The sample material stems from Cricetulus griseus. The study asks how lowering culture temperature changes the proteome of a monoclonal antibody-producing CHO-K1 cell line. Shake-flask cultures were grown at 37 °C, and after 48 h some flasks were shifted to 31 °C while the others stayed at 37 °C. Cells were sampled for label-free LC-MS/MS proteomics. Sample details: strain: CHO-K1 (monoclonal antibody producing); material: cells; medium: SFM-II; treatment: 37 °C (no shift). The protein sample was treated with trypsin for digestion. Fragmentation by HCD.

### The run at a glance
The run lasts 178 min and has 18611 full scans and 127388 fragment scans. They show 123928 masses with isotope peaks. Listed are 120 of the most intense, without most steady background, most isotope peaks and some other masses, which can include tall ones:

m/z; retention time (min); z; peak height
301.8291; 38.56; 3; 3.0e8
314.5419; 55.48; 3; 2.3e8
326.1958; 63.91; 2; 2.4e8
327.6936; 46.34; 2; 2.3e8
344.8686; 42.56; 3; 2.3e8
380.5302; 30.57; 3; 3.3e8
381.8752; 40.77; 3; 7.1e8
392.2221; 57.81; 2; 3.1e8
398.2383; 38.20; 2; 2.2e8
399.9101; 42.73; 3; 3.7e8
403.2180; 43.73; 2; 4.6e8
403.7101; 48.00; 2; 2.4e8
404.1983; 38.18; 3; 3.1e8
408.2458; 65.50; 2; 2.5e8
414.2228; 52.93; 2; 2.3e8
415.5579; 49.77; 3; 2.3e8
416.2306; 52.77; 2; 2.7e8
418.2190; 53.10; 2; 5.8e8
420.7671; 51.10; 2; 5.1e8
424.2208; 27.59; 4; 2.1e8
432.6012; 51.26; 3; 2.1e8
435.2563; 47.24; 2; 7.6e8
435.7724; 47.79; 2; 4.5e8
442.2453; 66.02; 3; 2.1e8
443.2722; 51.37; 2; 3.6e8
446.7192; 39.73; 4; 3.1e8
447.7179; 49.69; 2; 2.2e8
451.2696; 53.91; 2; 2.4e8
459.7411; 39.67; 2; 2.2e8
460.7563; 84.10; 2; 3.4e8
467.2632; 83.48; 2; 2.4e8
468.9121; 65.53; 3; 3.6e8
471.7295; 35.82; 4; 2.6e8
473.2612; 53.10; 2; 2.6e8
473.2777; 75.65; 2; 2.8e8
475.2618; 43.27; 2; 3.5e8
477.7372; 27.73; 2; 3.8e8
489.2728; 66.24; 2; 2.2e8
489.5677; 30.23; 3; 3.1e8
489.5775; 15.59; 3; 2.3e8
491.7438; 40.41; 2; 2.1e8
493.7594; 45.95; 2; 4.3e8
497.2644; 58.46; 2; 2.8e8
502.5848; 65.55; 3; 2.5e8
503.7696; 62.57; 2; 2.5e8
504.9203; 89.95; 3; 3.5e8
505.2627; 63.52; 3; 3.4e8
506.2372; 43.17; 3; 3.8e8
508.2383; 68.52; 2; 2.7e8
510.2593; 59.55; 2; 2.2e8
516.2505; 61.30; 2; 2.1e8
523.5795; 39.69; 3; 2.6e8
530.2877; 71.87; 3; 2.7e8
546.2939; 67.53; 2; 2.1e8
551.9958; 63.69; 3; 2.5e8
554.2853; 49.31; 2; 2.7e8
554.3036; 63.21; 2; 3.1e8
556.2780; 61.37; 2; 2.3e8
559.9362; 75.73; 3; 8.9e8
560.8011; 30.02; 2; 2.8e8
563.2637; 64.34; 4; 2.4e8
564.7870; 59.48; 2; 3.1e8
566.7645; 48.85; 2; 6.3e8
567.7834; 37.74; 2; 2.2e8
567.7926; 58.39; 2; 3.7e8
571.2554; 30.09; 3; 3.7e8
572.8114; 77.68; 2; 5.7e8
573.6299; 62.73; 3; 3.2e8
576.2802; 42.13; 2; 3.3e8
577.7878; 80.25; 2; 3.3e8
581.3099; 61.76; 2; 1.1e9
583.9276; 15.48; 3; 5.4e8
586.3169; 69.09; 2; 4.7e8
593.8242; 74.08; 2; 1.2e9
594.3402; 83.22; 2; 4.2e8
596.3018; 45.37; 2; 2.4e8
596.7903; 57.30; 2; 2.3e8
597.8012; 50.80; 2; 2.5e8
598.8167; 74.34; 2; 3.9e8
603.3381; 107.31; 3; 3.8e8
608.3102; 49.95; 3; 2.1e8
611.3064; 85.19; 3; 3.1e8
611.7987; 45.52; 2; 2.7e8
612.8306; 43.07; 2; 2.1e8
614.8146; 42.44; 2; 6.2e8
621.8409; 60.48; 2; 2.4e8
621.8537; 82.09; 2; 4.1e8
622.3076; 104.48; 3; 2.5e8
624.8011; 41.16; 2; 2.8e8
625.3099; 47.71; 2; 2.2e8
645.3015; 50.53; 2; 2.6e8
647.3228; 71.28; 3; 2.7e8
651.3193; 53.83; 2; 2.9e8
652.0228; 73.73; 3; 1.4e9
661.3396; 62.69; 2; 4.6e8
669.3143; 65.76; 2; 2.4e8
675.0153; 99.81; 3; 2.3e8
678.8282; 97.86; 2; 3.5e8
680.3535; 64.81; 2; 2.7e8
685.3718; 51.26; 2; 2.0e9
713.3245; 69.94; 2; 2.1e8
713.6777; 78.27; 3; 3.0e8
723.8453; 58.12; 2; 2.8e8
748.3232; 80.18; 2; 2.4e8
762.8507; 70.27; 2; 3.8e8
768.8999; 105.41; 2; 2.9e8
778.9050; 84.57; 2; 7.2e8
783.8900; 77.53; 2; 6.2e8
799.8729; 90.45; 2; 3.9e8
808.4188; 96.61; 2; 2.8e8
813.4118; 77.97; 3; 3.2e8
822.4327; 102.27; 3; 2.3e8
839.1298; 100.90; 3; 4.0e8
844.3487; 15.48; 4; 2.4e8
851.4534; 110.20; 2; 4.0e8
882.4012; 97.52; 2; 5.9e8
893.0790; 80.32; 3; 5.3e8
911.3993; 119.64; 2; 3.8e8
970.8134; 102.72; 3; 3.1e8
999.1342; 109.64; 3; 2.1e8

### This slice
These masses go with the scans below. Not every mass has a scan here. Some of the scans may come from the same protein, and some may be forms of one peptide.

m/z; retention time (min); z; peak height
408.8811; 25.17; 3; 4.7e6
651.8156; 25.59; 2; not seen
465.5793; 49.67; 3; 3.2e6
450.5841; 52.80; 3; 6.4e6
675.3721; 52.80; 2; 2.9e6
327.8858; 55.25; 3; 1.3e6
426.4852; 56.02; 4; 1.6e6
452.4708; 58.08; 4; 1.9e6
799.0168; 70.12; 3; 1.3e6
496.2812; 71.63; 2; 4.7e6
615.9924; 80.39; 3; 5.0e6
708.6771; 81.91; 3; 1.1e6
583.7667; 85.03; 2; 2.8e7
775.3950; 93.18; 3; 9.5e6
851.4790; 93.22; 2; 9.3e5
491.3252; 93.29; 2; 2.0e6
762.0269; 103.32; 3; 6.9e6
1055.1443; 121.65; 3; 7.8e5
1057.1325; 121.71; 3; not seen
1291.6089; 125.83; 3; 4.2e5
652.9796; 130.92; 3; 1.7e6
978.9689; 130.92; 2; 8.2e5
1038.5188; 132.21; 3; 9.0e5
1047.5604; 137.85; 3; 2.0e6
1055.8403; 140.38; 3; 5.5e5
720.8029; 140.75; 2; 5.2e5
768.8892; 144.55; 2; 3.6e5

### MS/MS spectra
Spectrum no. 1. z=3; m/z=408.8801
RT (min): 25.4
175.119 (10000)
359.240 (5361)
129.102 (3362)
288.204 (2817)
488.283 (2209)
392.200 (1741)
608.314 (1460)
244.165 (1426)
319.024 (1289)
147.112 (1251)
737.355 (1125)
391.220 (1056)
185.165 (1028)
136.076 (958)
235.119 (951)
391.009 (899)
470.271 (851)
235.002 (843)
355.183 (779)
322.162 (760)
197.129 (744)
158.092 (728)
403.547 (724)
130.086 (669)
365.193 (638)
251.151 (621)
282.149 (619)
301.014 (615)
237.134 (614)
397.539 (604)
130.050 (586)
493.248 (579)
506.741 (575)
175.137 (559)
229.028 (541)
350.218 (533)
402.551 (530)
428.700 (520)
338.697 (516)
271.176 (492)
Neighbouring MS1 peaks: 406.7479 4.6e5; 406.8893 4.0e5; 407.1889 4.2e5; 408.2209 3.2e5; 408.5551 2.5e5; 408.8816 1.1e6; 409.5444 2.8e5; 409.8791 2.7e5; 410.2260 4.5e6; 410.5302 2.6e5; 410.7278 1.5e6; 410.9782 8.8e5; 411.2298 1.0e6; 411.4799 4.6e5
Interpreted peaks: 175.119 y1, 359.240 y3, 288.204 y2, 488.283 y4, 608.314 b6, 737.355 b7, 185.165 a2, 470.271 y4-H2O, 158.092 y1-NH3, 237.134 int. VH, 506.741 y9^2, 350.218 b3, 271.176 y2-NH3
Top hit: LVHSGNEEALR
ID confidence: 0.99
Alternative assignments: none in contention

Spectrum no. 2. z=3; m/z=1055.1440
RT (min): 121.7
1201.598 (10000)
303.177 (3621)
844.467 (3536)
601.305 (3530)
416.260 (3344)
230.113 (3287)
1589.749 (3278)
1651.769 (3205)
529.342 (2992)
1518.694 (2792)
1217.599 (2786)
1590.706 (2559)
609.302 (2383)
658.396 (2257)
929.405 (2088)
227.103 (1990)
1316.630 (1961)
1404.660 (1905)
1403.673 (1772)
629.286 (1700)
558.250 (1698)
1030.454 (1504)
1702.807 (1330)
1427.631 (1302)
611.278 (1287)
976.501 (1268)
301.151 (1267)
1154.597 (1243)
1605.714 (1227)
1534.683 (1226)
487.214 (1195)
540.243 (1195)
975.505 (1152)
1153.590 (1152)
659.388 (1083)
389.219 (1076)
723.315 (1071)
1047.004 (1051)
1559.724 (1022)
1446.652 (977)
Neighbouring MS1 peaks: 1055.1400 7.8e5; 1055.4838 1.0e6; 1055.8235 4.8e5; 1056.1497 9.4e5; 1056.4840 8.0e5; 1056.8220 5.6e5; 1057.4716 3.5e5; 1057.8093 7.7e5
Interpreted peaks: 1201.598 y9, 303.177 y2, 844.467 y6, 601.305 y9^2, 416.260 y3, 230.113 b2, 529.342 y4, 1518.694 y12, 658.396 y5, 227.103 int. PE, 1316.630 y10, 1403.673 y11, 629.286 b7, 558.250 b6, 1702.807 y14, 611.278 b7-H2O, 976.501 y7 iso1, 301.151 b3, 487.214 b5, 540.243 b6-H2O, 975.505 y7
Top hit: TQAGEAAGGW(ox)TGQETLADSDPEMWELLQR
ID confidence: 0.50
Alternative assignments: TQAGEAAGGWTGQETLADSDPEM(ox)WELLQR (confidence 0.45)
These differ only in where the modification sits.

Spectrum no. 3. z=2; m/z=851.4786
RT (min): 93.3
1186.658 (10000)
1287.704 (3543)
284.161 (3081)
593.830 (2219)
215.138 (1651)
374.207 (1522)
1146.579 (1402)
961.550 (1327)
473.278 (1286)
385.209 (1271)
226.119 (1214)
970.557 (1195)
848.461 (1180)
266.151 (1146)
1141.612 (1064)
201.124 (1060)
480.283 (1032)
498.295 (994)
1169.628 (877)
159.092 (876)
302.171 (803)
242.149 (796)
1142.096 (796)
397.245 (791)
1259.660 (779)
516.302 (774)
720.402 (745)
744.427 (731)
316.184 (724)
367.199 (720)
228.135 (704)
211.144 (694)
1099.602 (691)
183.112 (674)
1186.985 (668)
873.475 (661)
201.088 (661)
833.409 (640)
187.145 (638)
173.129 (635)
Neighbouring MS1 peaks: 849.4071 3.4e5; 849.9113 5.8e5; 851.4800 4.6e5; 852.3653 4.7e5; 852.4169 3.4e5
Interpreted peaks: 1186.658 y10, 1287.704 y11, 284.161 b3-H2O, 593.830 y10^2, 215.138 int. TI, 961.550 y8, 226.119 int. PQ, 848.461 y7, 201.124 b2, 498.295 b5-H2O, 1169.628 y10-NH3, 302.171 b3, 242.149 int. QI, 397.245 b4-H2O, 516.302 b5, 720.402 y6, 316.184 int. TIT, 228.135 int. NL, 183.112 b2-H2O, 187.145 int. TI-CO, 173.129 a2
Top hit: LSTITPQIQAFNLQK
ID confidence: 0.99
Alternative assignments: none in contention

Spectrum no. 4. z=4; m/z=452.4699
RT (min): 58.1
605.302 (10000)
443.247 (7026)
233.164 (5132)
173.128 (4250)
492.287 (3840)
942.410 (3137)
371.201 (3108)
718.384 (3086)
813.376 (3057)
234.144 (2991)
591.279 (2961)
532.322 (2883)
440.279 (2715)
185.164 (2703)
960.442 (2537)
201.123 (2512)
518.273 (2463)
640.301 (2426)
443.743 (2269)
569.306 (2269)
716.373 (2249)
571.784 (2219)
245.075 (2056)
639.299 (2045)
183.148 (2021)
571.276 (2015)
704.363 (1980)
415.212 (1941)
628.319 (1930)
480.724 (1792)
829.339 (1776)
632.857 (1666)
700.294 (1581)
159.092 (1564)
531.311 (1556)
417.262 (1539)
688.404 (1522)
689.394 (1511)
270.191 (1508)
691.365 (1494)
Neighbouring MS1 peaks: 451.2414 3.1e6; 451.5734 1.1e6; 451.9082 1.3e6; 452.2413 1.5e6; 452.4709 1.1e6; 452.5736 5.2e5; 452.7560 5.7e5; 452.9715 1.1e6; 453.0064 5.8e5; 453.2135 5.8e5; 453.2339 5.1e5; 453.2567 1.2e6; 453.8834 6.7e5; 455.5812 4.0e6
Interpreted peaks: 605.302 y5, 233.164 a2, 371.201 y3, 718.384 y6, 234.144 y2, 960.442 b8, 518.273 y4, 716.373 b6, 415.212 y7-H2O^2, 480.724 b8^2, 417.262 b3
Top hit: FLRPSDEDELSFHSK
ID confidence: 0.99
Alternative assignments: none in contention

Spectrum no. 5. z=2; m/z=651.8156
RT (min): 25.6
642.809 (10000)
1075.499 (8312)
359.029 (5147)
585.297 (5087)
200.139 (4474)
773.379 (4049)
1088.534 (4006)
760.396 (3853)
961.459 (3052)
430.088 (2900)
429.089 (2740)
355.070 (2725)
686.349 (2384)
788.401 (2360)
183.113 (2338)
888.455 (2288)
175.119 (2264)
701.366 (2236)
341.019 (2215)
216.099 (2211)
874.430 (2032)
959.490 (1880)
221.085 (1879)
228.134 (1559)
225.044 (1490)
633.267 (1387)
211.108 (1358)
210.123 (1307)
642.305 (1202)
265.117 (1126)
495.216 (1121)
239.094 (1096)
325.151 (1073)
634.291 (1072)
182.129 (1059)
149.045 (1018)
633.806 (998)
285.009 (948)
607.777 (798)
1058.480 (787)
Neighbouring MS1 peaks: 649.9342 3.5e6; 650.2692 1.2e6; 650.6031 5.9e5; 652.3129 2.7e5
Interpreted peaks: 642.809 p-H2O^2, 1075.499 y10, 585.297 y5, 200.139 a2, 773.379 y7, 961.459 y9, 686.349 y6, 175.119 y1, 874.430 y8, 228.134 b2, 211.108 b2-NH3, 210.123 b2-H2O, 325.151 b3-NH3, 1058.480 y10-NH3
Top hit: QVNSTSTPSPER
ID confidence: 0.99
Alternative assignments: none in contention
Probable co-eluting peptide: SQEAQSLQEQR, charge 2, m/z 652.31; its peaks: 216.099 b2, 760.396 y6, 888.455 y7, 959.490 y8, 1088.534 y9

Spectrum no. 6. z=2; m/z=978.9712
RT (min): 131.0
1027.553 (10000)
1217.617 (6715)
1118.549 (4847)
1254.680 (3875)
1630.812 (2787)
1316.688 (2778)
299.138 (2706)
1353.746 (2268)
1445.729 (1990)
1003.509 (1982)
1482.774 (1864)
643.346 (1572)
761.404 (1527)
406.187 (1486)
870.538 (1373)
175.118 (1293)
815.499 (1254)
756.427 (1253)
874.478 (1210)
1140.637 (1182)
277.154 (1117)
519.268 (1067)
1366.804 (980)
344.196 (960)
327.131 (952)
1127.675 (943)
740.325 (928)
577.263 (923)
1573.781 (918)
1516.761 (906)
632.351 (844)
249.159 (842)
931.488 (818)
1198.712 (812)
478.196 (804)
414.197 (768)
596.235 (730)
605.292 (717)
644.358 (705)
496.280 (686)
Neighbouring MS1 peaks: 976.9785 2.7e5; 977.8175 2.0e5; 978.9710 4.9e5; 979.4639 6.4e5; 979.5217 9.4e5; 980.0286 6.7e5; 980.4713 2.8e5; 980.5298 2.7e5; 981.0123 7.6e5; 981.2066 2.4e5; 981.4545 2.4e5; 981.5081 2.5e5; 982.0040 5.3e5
Interpreted peaks: 1217.617 y10, 1118.549 y9, 1630.812 y15, 1316.688 y11, 299.138 a2, 1445.729 y12, 1003.509 y8, 761.404 y6, 406.187 y3, 175.118 y1, 874.478 y7, 519.268 y4, 327.131 b2, 740.325 b7, 1573.781 y14, 1516.761 y13, 632.351 y5
Top hit: YYGGAEVVDEIELLCQR
ID confidence: 0.99
Alternative assignments: none in contention

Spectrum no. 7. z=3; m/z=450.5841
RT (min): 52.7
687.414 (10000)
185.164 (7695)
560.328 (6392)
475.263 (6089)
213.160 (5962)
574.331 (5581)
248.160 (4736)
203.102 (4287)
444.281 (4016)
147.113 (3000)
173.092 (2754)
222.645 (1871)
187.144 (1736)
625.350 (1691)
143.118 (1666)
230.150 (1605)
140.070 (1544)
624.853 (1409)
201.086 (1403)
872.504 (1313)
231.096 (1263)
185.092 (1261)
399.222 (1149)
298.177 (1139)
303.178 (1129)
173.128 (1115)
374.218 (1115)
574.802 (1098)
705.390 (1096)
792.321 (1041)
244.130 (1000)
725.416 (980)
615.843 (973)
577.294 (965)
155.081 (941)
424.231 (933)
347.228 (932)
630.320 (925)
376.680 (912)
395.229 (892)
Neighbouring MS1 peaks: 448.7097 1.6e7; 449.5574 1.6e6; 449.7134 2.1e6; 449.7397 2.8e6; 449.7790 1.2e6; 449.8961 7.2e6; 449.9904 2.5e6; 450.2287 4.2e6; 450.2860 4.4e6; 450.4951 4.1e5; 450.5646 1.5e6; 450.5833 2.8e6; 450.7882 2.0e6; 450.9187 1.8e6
Interpreted peaks: 560.328 y10^2, 248.160 y2, 203.102 a2, 147.113 y1, 625.350 y11^2 iso1, 230.150 y2-H2O, 624.853 y11^2, 231.096 b2, 298.177 y5^2, 615.843 y11-H2O^2, 395.229 y3
Top hit: TETVRPASIFTK
ID confidence: 0.99
Alternative assignments: none in contention

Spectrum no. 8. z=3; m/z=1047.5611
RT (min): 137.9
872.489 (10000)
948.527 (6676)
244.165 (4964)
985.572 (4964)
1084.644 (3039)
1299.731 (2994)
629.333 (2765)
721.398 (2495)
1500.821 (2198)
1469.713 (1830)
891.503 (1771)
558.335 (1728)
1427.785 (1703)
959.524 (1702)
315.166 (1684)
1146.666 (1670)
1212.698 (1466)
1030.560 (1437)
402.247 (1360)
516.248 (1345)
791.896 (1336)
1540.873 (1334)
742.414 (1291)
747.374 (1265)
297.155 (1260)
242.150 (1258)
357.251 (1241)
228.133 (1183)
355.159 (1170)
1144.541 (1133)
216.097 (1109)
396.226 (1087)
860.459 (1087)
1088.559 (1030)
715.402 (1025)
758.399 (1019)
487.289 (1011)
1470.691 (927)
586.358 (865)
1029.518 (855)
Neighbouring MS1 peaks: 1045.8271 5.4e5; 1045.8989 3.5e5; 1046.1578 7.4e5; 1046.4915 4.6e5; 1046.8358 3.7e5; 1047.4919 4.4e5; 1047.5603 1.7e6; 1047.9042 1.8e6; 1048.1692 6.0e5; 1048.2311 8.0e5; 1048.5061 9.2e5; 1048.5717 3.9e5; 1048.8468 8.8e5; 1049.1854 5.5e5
Interpreted peaks: 872.489 y8, 244.165 y2, 985.572 y9, 1084.644 y10, 1299.731 y12, 629.333 int. PSSLML, 1469.713 b15-H2O, 1427.785 y13, 315.166 b3, 1212.698 y11, 516.248 int. PSSLM, 1540.873 y14, 297.155 b3-H2O, 242.150 int. LQ, 357.251 y3, 228.133 b2, 1144.541 b12, 216.097 int. QS, 396.226 b4-H2O, 758.399 b8, 1470.691 b15-NH3, 1029.518 b11
Top hit: INSVSSGLAEADLETILQSQVLPSSLMLPK
ID confidence: 0.90
Alternative assignments: none in contention

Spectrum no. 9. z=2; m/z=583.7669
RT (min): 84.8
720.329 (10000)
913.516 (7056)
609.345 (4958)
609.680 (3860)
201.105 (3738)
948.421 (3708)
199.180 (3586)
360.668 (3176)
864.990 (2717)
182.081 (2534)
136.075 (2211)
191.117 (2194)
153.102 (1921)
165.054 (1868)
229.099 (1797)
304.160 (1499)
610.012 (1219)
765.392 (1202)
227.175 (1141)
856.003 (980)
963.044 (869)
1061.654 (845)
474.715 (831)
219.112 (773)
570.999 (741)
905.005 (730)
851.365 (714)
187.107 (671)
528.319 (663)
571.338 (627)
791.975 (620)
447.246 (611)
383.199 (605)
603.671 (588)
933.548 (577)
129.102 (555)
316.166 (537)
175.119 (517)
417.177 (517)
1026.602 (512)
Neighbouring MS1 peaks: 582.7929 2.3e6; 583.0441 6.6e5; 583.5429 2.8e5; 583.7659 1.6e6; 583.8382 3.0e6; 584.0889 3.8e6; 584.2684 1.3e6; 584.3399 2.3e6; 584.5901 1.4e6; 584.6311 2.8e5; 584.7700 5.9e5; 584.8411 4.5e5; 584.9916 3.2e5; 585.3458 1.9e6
Interpreted peaks: 720.329 y6, 948.421 y8, 360.668 y6^2, 191.117 a2, 304.160 y2, 474.715 y8^2, 219.112 b2, 851.365 y7, 316.166 b3, 175.119 y1, 417.177 int. PGFD
Top hit: AFPMPGFDER
ID confidence: 0.99
Alternative assignments: none in contention

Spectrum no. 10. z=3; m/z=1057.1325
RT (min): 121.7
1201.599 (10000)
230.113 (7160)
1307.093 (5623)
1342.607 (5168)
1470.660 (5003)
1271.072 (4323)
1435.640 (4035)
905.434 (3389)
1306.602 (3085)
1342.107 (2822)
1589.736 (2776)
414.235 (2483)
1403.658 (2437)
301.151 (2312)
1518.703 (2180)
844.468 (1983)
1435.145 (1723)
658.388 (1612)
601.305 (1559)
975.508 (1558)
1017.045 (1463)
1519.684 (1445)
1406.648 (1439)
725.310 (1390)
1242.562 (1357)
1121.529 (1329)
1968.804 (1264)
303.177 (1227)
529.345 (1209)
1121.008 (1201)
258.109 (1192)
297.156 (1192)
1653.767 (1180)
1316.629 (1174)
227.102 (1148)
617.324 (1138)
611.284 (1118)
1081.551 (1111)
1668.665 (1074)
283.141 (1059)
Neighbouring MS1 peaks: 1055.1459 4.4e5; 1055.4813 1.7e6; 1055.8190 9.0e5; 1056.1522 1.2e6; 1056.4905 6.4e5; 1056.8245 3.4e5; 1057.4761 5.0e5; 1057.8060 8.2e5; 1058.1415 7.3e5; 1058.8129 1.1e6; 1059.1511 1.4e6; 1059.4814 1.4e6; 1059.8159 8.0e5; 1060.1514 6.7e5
Interpreted peaks: 1201.599 y9, 230.113 b2, 1307.093 y23^2 iso1, 1342.607 y24^2 iso1, 1470.660 y27^2, 1271.072 y22^2, 1435.640 y26^2 iso1, 1306.602 y23^2, 1342.107 y24^2, 1589.736 y13, 1403.658 y11, 301.151 b3, 1518.703 y12, 844.468 y6, 1435.145 y26^2, 658.388 y5, 601.305 y9^2, 975.508 y7, 1242.562 y21^2, 1968.804 b20, 303.177 y2, 529.345 y4, 1121.008 y19^2, 258.109 int. AGE, 1316.629 y10, 227.102 int. PE, 611.284 b7-H2O, 283.141 b3-H2O
Top hit: TQAGEAAGGWTGQETLADSDPEMWELLQR with a sodium ion in place of a proton (+21.982 Da) (unlocalised)
ID confidence: 0.90
Alternative assignments: none in contention

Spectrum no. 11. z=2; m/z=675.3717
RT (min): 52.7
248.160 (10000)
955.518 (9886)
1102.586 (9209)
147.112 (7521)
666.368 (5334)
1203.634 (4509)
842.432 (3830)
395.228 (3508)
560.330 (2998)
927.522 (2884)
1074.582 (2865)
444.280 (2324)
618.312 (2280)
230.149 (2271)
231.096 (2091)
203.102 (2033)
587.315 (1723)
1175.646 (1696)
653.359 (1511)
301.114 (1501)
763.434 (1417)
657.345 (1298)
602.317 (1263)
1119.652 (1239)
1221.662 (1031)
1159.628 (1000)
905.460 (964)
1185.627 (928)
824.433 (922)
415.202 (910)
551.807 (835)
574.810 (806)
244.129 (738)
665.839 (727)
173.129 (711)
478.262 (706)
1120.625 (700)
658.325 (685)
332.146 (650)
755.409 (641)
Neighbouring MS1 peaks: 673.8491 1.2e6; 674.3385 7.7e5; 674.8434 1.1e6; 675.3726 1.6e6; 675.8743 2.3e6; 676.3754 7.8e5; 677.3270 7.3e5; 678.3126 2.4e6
The same neutral mass as scan 7, at another charge and at about the same time. Recurring here: scan 7's b2, y1, y2, y3 and y10^2.
Interpreted peaks: 248.160 y2, 955.518 b9, 1102.586 b10, 147.112 y1, 666.368 p-H2O^2, 1203.634 b11, 842.432 b8, 395.228 y3, 560.330 y10^2, 927.522 a9, 230.149 y2-H2O, 231.096 b2, 203.102 a2, 587.315 b5, 1175.646 a11, 763.434 y7, 602.317 b11^2, 1119.652 y10, 1185.627 b11-H2O, 824.433 b8-H2O, 478.262 b9^2, 332.146 b3, 755.409 b7
Top hit: TETVRPASIFTK
ID confidence: 0.99
Alternative assignments: none in contention

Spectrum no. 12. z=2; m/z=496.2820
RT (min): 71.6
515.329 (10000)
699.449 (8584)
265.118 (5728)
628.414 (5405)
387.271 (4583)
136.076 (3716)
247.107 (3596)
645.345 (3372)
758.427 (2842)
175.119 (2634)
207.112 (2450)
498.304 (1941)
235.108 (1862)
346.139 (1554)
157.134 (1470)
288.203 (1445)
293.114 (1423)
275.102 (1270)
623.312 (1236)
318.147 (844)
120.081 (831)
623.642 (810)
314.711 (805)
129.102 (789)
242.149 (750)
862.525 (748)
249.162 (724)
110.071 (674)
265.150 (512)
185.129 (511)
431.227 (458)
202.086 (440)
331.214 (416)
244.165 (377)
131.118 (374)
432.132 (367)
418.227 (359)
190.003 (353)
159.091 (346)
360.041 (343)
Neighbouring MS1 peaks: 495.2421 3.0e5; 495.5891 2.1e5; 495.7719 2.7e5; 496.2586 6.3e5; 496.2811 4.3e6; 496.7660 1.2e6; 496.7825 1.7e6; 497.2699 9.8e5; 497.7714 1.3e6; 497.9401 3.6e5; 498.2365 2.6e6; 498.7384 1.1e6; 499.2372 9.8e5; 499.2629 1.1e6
Interpreted peaks: 515.329 y4, 699.449 y6, 265.118 a2, 628.414 y5, 387.271 y3, 136.076 immonium Y, 175.119 y1, 207.112 int. YA-CO, 498.304 y4-NH3, 235.108 int. YA, 346.139 b3-H2O, 157.134 int. AL-CO, 288.203 y2, 293.114 b2, 275.102 b2-H2O, 314.711 y5^2, 242.149 int. LQ, 185.129 int. AL
Top hit: EYALQVLR
ID confidence: 0.99
Alternative assignments: none in contention

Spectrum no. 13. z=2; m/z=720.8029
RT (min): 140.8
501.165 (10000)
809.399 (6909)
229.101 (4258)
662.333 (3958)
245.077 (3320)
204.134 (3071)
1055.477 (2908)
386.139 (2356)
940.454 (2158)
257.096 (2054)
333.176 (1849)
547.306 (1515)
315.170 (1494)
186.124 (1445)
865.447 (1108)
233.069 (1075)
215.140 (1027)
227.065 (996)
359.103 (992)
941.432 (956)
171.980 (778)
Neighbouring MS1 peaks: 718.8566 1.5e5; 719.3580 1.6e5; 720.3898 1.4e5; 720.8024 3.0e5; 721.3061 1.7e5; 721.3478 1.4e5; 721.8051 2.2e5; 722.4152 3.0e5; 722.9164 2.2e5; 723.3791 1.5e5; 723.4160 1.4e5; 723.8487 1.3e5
Interpreted peaks: 501.165 b4, 809.399 y7, 229.101 a2, 662.333 y6, 245.077 int. ED, 204.134 y2, 1055.477 y9, 386.139 b3, 940.454 y8, 257.096 b2, 333.176 y3, 547.306 y5, 315.170 y3-H2O, 186.124 y2-H2O, 215.140 int. TL, 227.065 int. ED-H2O
Top hit: C(pyrocam)LEDMFDTLEGK
ID confidence: 0.75
Alternative assignments: other (confidence 0.25)

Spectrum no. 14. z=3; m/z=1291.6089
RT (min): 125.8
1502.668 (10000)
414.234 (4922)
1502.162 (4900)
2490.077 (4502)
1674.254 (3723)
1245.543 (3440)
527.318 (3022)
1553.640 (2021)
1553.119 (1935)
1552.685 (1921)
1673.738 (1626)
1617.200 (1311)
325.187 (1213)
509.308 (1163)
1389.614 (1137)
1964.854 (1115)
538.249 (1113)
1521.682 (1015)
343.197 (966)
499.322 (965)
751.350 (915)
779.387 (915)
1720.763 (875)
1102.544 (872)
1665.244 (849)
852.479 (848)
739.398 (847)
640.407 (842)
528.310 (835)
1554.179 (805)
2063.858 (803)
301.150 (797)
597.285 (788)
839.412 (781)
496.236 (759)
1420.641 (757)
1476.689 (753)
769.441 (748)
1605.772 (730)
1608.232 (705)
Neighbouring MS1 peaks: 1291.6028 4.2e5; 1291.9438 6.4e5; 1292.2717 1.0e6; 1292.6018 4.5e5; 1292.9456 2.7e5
Interpreted peaks: 1502.668 y26^2 iso1, 414.234 b4, 1502.162 y26^2, 2490.077 y21, 1674.254 y29^2 iso1, 1245.543 y21^2, 527.318 b5, 1552.685 y27^2, 1673.738 y29^2, 1617.200 y28^2, 325.187 b3-H2O, 509.308 b5-H2O, 1964.854 y16, 538.249 y4, 343.197 b3, 499.322 a5, 779.387 y6, 1720.763 y14, 1102.544 y9, 1665.244 y29-NH3^2, 852.479 b8-H2O, 640.407 b6, 301.150 int. TQA, 1476.689 y12, 769.441 b7
Top hit: LTQAIIETPESTVPEAEVEDDEGWMSHVLQFEDK
ID confidence: 0.90
Alternative assignments: none in contention

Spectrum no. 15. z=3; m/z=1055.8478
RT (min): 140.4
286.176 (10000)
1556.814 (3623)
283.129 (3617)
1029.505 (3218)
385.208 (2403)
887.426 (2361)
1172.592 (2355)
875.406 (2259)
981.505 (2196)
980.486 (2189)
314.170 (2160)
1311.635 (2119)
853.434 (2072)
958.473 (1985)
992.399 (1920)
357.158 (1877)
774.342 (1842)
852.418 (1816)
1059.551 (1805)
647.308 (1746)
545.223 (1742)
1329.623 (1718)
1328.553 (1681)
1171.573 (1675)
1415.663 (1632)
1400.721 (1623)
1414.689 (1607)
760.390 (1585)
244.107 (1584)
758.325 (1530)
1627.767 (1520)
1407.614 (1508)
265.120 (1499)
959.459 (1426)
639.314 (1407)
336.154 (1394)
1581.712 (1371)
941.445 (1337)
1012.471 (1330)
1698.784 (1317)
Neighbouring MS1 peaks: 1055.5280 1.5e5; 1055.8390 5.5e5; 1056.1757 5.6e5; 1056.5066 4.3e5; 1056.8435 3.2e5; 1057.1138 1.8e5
Interpreted peaks: 286.176 a3, 283.129 y2, 385.208 b4, 875.406 b8, 314.170 b3, 1311.635 y13, 647.308 b6, 1171.573 b11, 1414.689 b13, 760.390 b7, 1627.767 b15, 265.120 y2-H2O, 336.154 y3-H2O
Top hit: ALEAFDLDPAQWGVNVQPYSGSPANLAAYT
ID confidence: 0.90
Alternative assignments: none in contention

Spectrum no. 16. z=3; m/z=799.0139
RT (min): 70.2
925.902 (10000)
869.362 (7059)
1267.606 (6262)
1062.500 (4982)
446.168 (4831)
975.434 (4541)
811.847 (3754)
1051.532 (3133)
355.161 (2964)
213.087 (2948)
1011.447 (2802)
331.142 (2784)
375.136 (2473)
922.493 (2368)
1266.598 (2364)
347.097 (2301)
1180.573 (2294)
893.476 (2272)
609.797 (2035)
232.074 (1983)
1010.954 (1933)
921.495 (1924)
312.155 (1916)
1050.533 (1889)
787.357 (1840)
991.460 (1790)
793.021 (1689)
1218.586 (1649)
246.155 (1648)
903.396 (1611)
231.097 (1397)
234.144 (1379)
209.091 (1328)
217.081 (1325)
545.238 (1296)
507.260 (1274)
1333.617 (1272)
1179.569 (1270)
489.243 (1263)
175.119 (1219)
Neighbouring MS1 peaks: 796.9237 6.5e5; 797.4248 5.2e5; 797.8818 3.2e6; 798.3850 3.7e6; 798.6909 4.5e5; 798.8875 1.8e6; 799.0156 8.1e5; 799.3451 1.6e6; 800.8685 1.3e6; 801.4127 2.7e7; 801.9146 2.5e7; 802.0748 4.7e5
Interpreted peaks: 925.902 y16^2, 869.362 y15^2, 1062.500 y9, 446.168 b4, 975.434 y17^2, 811.847 y14^2, 1011.447 y18^2 iso1, 331.142 int. C(cam)AV, 375.136 b3, 609.797 y11^2, 232.074 int. C(cam)A, 1010.954 y18^2, 991.460 y8, 1218.586 y11, 246.155 y2, 545.238 b5, 1333.617 y12, 489.243 y4, 175.119 y1
Top hit: VDC(cam)AVLDC(cam)EDGVAENMKNEAR
ID confidence: 0.99
Alternative assignments: none in contention

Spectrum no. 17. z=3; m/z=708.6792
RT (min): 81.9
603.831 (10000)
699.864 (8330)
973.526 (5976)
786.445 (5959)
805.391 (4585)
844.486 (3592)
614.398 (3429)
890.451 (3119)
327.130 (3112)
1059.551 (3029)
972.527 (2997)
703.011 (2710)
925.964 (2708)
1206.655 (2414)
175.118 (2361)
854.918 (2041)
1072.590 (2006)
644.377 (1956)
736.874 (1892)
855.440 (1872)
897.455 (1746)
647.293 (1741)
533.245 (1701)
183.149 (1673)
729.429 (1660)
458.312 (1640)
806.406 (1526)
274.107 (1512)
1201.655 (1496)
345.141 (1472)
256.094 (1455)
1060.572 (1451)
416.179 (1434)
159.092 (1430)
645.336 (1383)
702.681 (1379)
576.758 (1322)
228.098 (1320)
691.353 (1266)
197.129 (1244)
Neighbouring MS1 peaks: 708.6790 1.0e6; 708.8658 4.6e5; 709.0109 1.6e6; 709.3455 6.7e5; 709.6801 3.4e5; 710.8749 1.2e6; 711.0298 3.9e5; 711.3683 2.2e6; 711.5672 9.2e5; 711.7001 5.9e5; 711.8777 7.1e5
Interpreted peaks: 786.445 y8, 805.391 y14^2, 614.398 y6, 890.451 y16^2, 327.130 b4-H2O, 1059.551 y10, 972.527 y9, 703.011 p-NH3^3, 925.964 y17^2, 175.118 y1, 854.918 y15^2, 736.874 y13^2, 533.245 b10^2, 729.429 y7, 458.312 y4, 274.107 b3, 345.141 b4, 256.094 b3-H2O, 416.179 b5, 159.092 immonium W, 702.681 p-H2O^3, 576.758 b11^2
Top hit: DGTAAVHFEHSWGDGVAVLR
ID confidence: 0.99
Alternative assignments: none in contention

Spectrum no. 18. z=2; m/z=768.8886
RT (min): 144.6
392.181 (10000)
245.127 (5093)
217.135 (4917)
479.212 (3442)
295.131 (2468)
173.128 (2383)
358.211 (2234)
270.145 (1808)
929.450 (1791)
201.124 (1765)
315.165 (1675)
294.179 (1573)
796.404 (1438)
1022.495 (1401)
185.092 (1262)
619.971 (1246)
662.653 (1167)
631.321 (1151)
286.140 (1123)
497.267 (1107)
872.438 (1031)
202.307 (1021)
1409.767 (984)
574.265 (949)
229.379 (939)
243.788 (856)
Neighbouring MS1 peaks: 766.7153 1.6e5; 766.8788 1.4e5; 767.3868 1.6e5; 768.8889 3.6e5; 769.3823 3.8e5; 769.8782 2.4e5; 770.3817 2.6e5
Interpreted peaks: 392.181 y3, 245.127 int. PF, 217.135 int. PF-CO, 479.212 y4, 295.131 y2, 173.128 a2, 358.211 int. PFL, 270.145 b3-H2O, 201.124 b2, 315.165 int. SLN, 1022.495 y8, 185.092 int. SP, 631.321 int. PFLWS, 497.267 b5-H2O
Top hit: SLSLNPFLWSPFE
ID confidence: 0.90
Alternative assignments: none in contention

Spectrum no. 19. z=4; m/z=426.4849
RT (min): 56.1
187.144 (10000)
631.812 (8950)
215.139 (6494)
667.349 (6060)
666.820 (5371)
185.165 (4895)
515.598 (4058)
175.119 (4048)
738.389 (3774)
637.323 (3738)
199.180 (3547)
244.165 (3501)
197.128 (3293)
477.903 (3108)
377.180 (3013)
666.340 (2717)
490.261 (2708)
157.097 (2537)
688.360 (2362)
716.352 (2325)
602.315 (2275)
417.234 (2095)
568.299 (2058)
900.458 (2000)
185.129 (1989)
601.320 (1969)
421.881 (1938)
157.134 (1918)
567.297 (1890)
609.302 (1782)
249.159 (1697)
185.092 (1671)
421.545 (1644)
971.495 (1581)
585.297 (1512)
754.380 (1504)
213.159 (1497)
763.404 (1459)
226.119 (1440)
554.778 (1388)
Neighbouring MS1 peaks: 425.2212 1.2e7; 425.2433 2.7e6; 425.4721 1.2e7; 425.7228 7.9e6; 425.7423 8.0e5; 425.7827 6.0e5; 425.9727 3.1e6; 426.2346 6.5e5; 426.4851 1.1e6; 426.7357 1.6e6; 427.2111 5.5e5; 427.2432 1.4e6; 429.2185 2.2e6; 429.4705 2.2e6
Interpreted peaks: 187.144 a2, 631.812 y12^2, 215.139 b2, 185.165 int. VL-CO, 175.119 y1, 197.128 b2-H2O, 377.180 y3, 490.261 y4, 688.360 y13^2, 900.458 y8, 421.881 y12^3 iso1, 421.545 y12^3, 971.495 y9, 213.159 int. VL, 763.404 y7, 554.778 y10^2
Top hit: LTLLPGHAHSSVLSDR
ID confidence: 0.99
Alternative assignments: none in contention

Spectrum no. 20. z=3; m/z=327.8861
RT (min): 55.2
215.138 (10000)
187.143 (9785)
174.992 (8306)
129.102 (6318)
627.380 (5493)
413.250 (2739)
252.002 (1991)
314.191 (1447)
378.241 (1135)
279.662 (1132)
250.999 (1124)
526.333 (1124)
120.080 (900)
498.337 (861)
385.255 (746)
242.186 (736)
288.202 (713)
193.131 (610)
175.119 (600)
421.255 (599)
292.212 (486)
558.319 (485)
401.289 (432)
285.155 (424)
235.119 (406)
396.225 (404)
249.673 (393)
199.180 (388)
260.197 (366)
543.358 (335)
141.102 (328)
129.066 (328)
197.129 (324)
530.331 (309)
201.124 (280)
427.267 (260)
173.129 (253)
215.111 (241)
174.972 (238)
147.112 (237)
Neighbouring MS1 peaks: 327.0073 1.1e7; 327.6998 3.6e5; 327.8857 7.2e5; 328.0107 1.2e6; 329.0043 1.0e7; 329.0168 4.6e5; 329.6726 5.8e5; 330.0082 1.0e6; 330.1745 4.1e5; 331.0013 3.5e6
Interpreted peaks: 627.380 y5, 314.191 y5^2, 378.241 y6^2, 498.337 y4, 288.202 y2, 175.119 y1, 401.289 y3, 249.673 y4^2, 199.180 a2
Top hit: ILKEPIIR
ID confidence: 0.99
Alternative assignments: none in contention

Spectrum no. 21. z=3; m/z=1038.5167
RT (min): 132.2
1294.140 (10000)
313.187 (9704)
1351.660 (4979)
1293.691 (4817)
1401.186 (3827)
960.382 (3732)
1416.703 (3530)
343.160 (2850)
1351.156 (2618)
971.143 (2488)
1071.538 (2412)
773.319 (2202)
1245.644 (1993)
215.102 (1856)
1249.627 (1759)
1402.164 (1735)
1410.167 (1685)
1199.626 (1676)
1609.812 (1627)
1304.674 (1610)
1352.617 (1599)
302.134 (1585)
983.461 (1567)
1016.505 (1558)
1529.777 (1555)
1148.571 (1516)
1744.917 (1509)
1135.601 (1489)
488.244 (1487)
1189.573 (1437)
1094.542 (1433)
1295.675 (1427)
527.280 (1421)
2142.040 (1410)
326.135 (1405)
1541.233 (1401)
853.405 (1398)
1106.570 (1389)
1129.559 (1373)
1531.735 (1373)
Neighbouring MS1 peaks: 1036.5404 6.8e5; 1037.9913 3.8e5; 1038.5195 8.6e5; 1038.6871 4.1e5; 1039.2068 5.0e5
Interpreted peaks: 1294.140 y22^2, 313.187 b3, 1351.660 y23^2, 1401.186 y24^2, 1416.703 y12, 343.160 int. QVD, 215.102 int. VD, 1352.617 b12-H2O, 1529.777 y13, 1189.573 b11-H2O, 527.280 b5, 1106.570 y19^2
Top hit: AIQVDPN(deam)YAYAYTLLGHEFVLTEELDK
ID confidence: 0.35
Alternative assignments: other (confidence 0.65)

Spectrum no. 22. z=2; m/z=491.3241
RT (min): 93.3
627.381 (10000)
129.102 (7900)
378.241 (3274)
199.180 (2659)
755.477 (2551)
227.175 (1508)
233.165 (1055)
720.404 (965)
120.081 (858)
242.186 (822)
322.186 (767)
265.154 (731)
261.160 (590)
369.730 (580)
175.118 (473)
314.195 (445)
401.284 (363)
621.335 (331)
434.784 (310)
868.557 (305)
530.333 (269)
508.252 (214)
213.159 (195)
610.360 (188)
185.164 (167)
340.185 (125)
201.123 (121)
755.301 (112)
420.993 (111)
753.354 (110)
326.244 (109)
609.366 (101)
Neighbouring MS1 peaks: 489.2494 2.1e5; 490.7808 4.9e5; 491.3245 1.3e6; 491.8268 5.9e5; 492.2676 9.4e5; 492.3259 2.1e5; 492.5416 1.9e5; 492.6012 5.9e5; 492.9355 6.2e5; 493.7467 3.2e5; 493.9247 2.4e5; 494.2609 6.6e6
The same neutral mass as scan 20, in a different charge state, but 38 min later. Shared peaks include that scan's y1, y3, y5, y5^2 and y6^2.
Interpreted peaks: 627.381 y5, 378.241 y6^2, 199.180 a2, 755.477 y6, 227.175 b2, 242.186 int. LK, 369.730 y6-NH3^2, 175.118 y1, 314.195 y5^2, 401.284 y3, 434.784 y7^2, 868.557 y7, 610.360 y5-NH3, 340.185 int. EPI, 609.366 y5-H2O
Top hit: ILKEPIIR
ID confidence: 0.70
Alternative assignments: ILKPEIIR (confidence 0.25)
These differ by one swap of neighbours.

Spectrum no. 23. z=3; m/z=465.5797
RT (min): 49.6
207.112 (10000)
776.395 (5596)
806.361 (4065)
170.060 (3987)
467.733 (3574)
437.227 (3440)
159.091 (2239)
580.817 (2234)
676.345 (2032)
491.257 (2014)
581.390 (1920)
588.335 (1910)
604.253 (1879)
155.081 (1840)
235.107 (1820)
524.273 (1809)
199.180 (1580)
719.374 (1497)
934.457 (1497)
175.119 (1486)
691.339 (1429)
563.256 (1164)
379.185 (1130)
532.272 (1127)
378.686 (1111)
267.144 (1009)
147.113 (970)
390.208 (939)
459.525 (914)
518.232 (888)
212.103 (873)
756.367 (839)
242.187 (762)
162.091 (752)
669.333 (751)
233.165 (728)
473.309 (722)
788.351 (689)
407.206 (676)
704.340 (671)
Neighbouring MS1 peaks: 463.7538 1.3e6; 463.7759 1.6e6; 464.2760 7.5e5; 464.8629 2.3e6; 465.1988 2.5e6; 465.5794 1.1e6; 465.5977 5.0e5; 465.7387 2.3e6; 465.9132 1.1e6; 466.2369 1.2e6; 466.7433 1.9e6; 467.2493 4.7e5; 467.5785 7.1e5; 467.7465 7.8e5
Interpreted peaks: 207.112 a2, 806.361 y7, 467.733 y8^2, 580.817 y10^2, 491.257 y4, 235.107 b2, 524.273 y9^2, 934.457 y8, 175.119 y1, 691.339 y6, 390.208 y3, 242.187 int. LK, 788.351 y7-H2O
Top hit: SFLLKDAETSQR
ID confidence: 0.99
Alternative assignments: none in contention
Probable co-eluting peptide: GPGMDVNLK, charge 2, m/z 465.74; its peaks: 147.113 y1, 155.081 b2, 212.103 b3, 473.309 y4, 588.335 y5, 719.374 y6, 776.395 y7

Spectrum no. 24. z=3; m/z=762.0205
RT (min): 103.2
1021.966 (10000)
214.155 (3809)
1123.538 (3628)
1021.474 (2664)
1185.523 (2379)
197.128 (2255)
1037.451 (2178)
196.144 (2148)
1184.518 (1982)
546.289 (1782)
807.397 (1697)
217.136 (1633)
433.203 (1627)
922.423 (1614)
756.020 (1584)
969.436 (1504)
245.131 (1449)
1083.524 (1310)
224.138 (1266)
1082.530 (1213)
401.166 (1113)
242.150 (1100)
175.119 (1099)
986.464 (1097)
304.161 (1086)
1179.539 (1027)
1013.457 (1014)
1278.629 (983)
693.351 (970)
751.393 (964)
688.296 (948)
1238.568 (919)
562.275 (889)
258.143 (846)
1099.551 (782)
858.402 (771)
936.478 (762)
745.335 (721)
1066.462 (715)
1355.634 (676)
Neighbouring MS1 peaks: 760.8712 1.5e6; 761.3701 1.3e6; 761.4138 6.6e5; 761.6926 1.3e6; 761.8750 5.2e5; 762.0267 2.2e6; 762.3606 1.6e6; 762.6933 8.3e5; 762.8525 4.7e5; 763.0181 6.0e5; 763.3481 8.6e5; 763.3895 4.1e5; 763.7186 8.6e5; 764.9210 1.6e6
Interpreted peaks: 214.155 a2, 1021.474 y17^2, 1185.523 y9 iso1, 1037.451 y8, 1184.518 y9, 546.289 y4, 807.397 y6, 433.203 y3, 922.423 y7, 756.020 p-NH3^3, 969.436 b9-NH3, 224.138 b2-H2O, 1082.530 b10-NH3, 401.166 int. DDGI, 242.150 b2, 175.119 y1, 986.464 b9, 304.161 y2, 693.351 y5, 1099.551 b10
Top hit: QLPFRGDDGIFDDNFIEER at M+1
ID confidence: 0.75
Alternative assignments: other (confidence 0.25)

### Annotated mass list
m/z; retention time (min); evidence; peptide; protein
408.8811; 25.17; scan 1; LVHSGNEEALR; Cpt2
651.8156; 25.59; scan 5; QVNSTSTPSPER; Uprt
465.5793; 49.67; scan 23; SFLLKDAETSQR; Shmt2
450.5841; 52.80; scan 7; TETVRPASIFTK; Cpt2
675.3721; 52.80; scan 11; TETVRPASIFTK; Cpt2
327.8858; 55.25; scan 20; ILKEPIIR; Cdc27
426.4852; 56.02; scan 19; LTLLPGHAHSSVLSDR; Uprt
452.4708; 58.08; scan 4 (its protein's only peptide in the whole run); FLRPSDEDELSFHSK; Cwf19l2 (rests on one peptide)
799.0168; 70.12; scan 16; VDC(cam)AVLDC(cam)EDGVAENMKNEAR; Clybl
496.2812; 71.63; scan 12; EYALQVLR; Shmt2
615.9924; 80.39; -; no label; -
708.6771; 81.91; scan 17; DGTAAVHFEHSWGDGVAVLR; Cpt2
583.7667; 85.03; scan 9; AFPMPGFDER; Shmt2
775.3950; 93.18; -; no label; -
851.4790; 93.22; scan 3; LSTITPQIQAFNLQK; Cdc27
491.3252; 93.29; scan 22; ILKEPIIR (uncertain); Cdc27, if the peptide is right
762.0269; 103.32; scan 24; QLPFRGDDGIFDDNFIEER at M+1 (uncertain); Snx3, if the peptide is right
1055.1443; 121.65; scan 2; TQAGEAAGGW(ox)TGQETLADSDPEMWELLQR (site uncertain); Shmt2
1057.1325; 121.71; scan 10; TQAGEAAGGWTGQETLADSDPEMWELLQR and a sodium ion in place of a proton (+21.982 Da), position not fixed by the fragments; Shmt2
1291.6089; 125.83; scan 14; LTQAIIETPESTVPEAEVEDDEGWMSHVLQFEDK; Cwc27
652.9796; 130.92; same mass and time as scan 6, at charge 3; YYGGAEVVDEIELLCQR; Shmt2
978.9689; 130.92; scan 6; YYGGAEVVDEIELLCQR; Shmt2
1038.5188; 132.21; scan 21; AIQVDPN(deam)YAYAYTLLGHEFVLTEELDK (only a guess); Cdc27, if the peptide is right
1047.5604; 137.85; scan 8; INSVSSGLAEADLETILQSQVLPSSLMLPK; Clybl
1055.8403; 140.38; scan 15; ALEAFDLDPAQWGVNVQPYSGSPANLAAYT; Shmt2
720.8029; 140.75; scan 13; C(pyrocam)LEDMFDTLEGK (uncertain); Cpt2, if the peptide is right
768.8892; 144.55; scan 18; SLSLNPFLWSPFE; Cdc27

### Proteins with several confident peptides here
- Scans 1, 7, 11 and 17: 3 peptides of Carnitine O-palmitoyltransferase 2, mitochondrial (Cpt2, G3GTN3). These scans cover residues 307-317, 364-383 and 500-511 of its 659 residues. Scan 13 may belong here too.
- Scans 2, 6, 9, 10, 12, 15 and 23: 6 peptides of Serine hydroxymethyltransferase (Shmt2, G3HW36). These scans cover residues 34-62, 105-121, 123-152, 349-356, 470-481 and 495-504 of its 504 residues.
- Scans 3, 18 and 20: 3 peptides of Cell division cycle protein 27 homolog (Cdc27, A0A9J7GIC0). These scans cover residues 80-92, 382-396 and 686-693 of its 709 residues. Scans 21 and 22 may belong here too.
- Scans 5 and 19: 2 peptides of Uracil phosphoribosyltransferase homolog (Uprt, A0A8C2LBP5). These scans cover residues 17-28 and 49-64 of its 306 residues.
- Scans 8 and 16: 2 peptides of Citramalyl-CoA lyase, mitochondrial (Clybl, A0A8C2MKV0). These scans cover residues 65-85 and 106-135 of its 338 residues.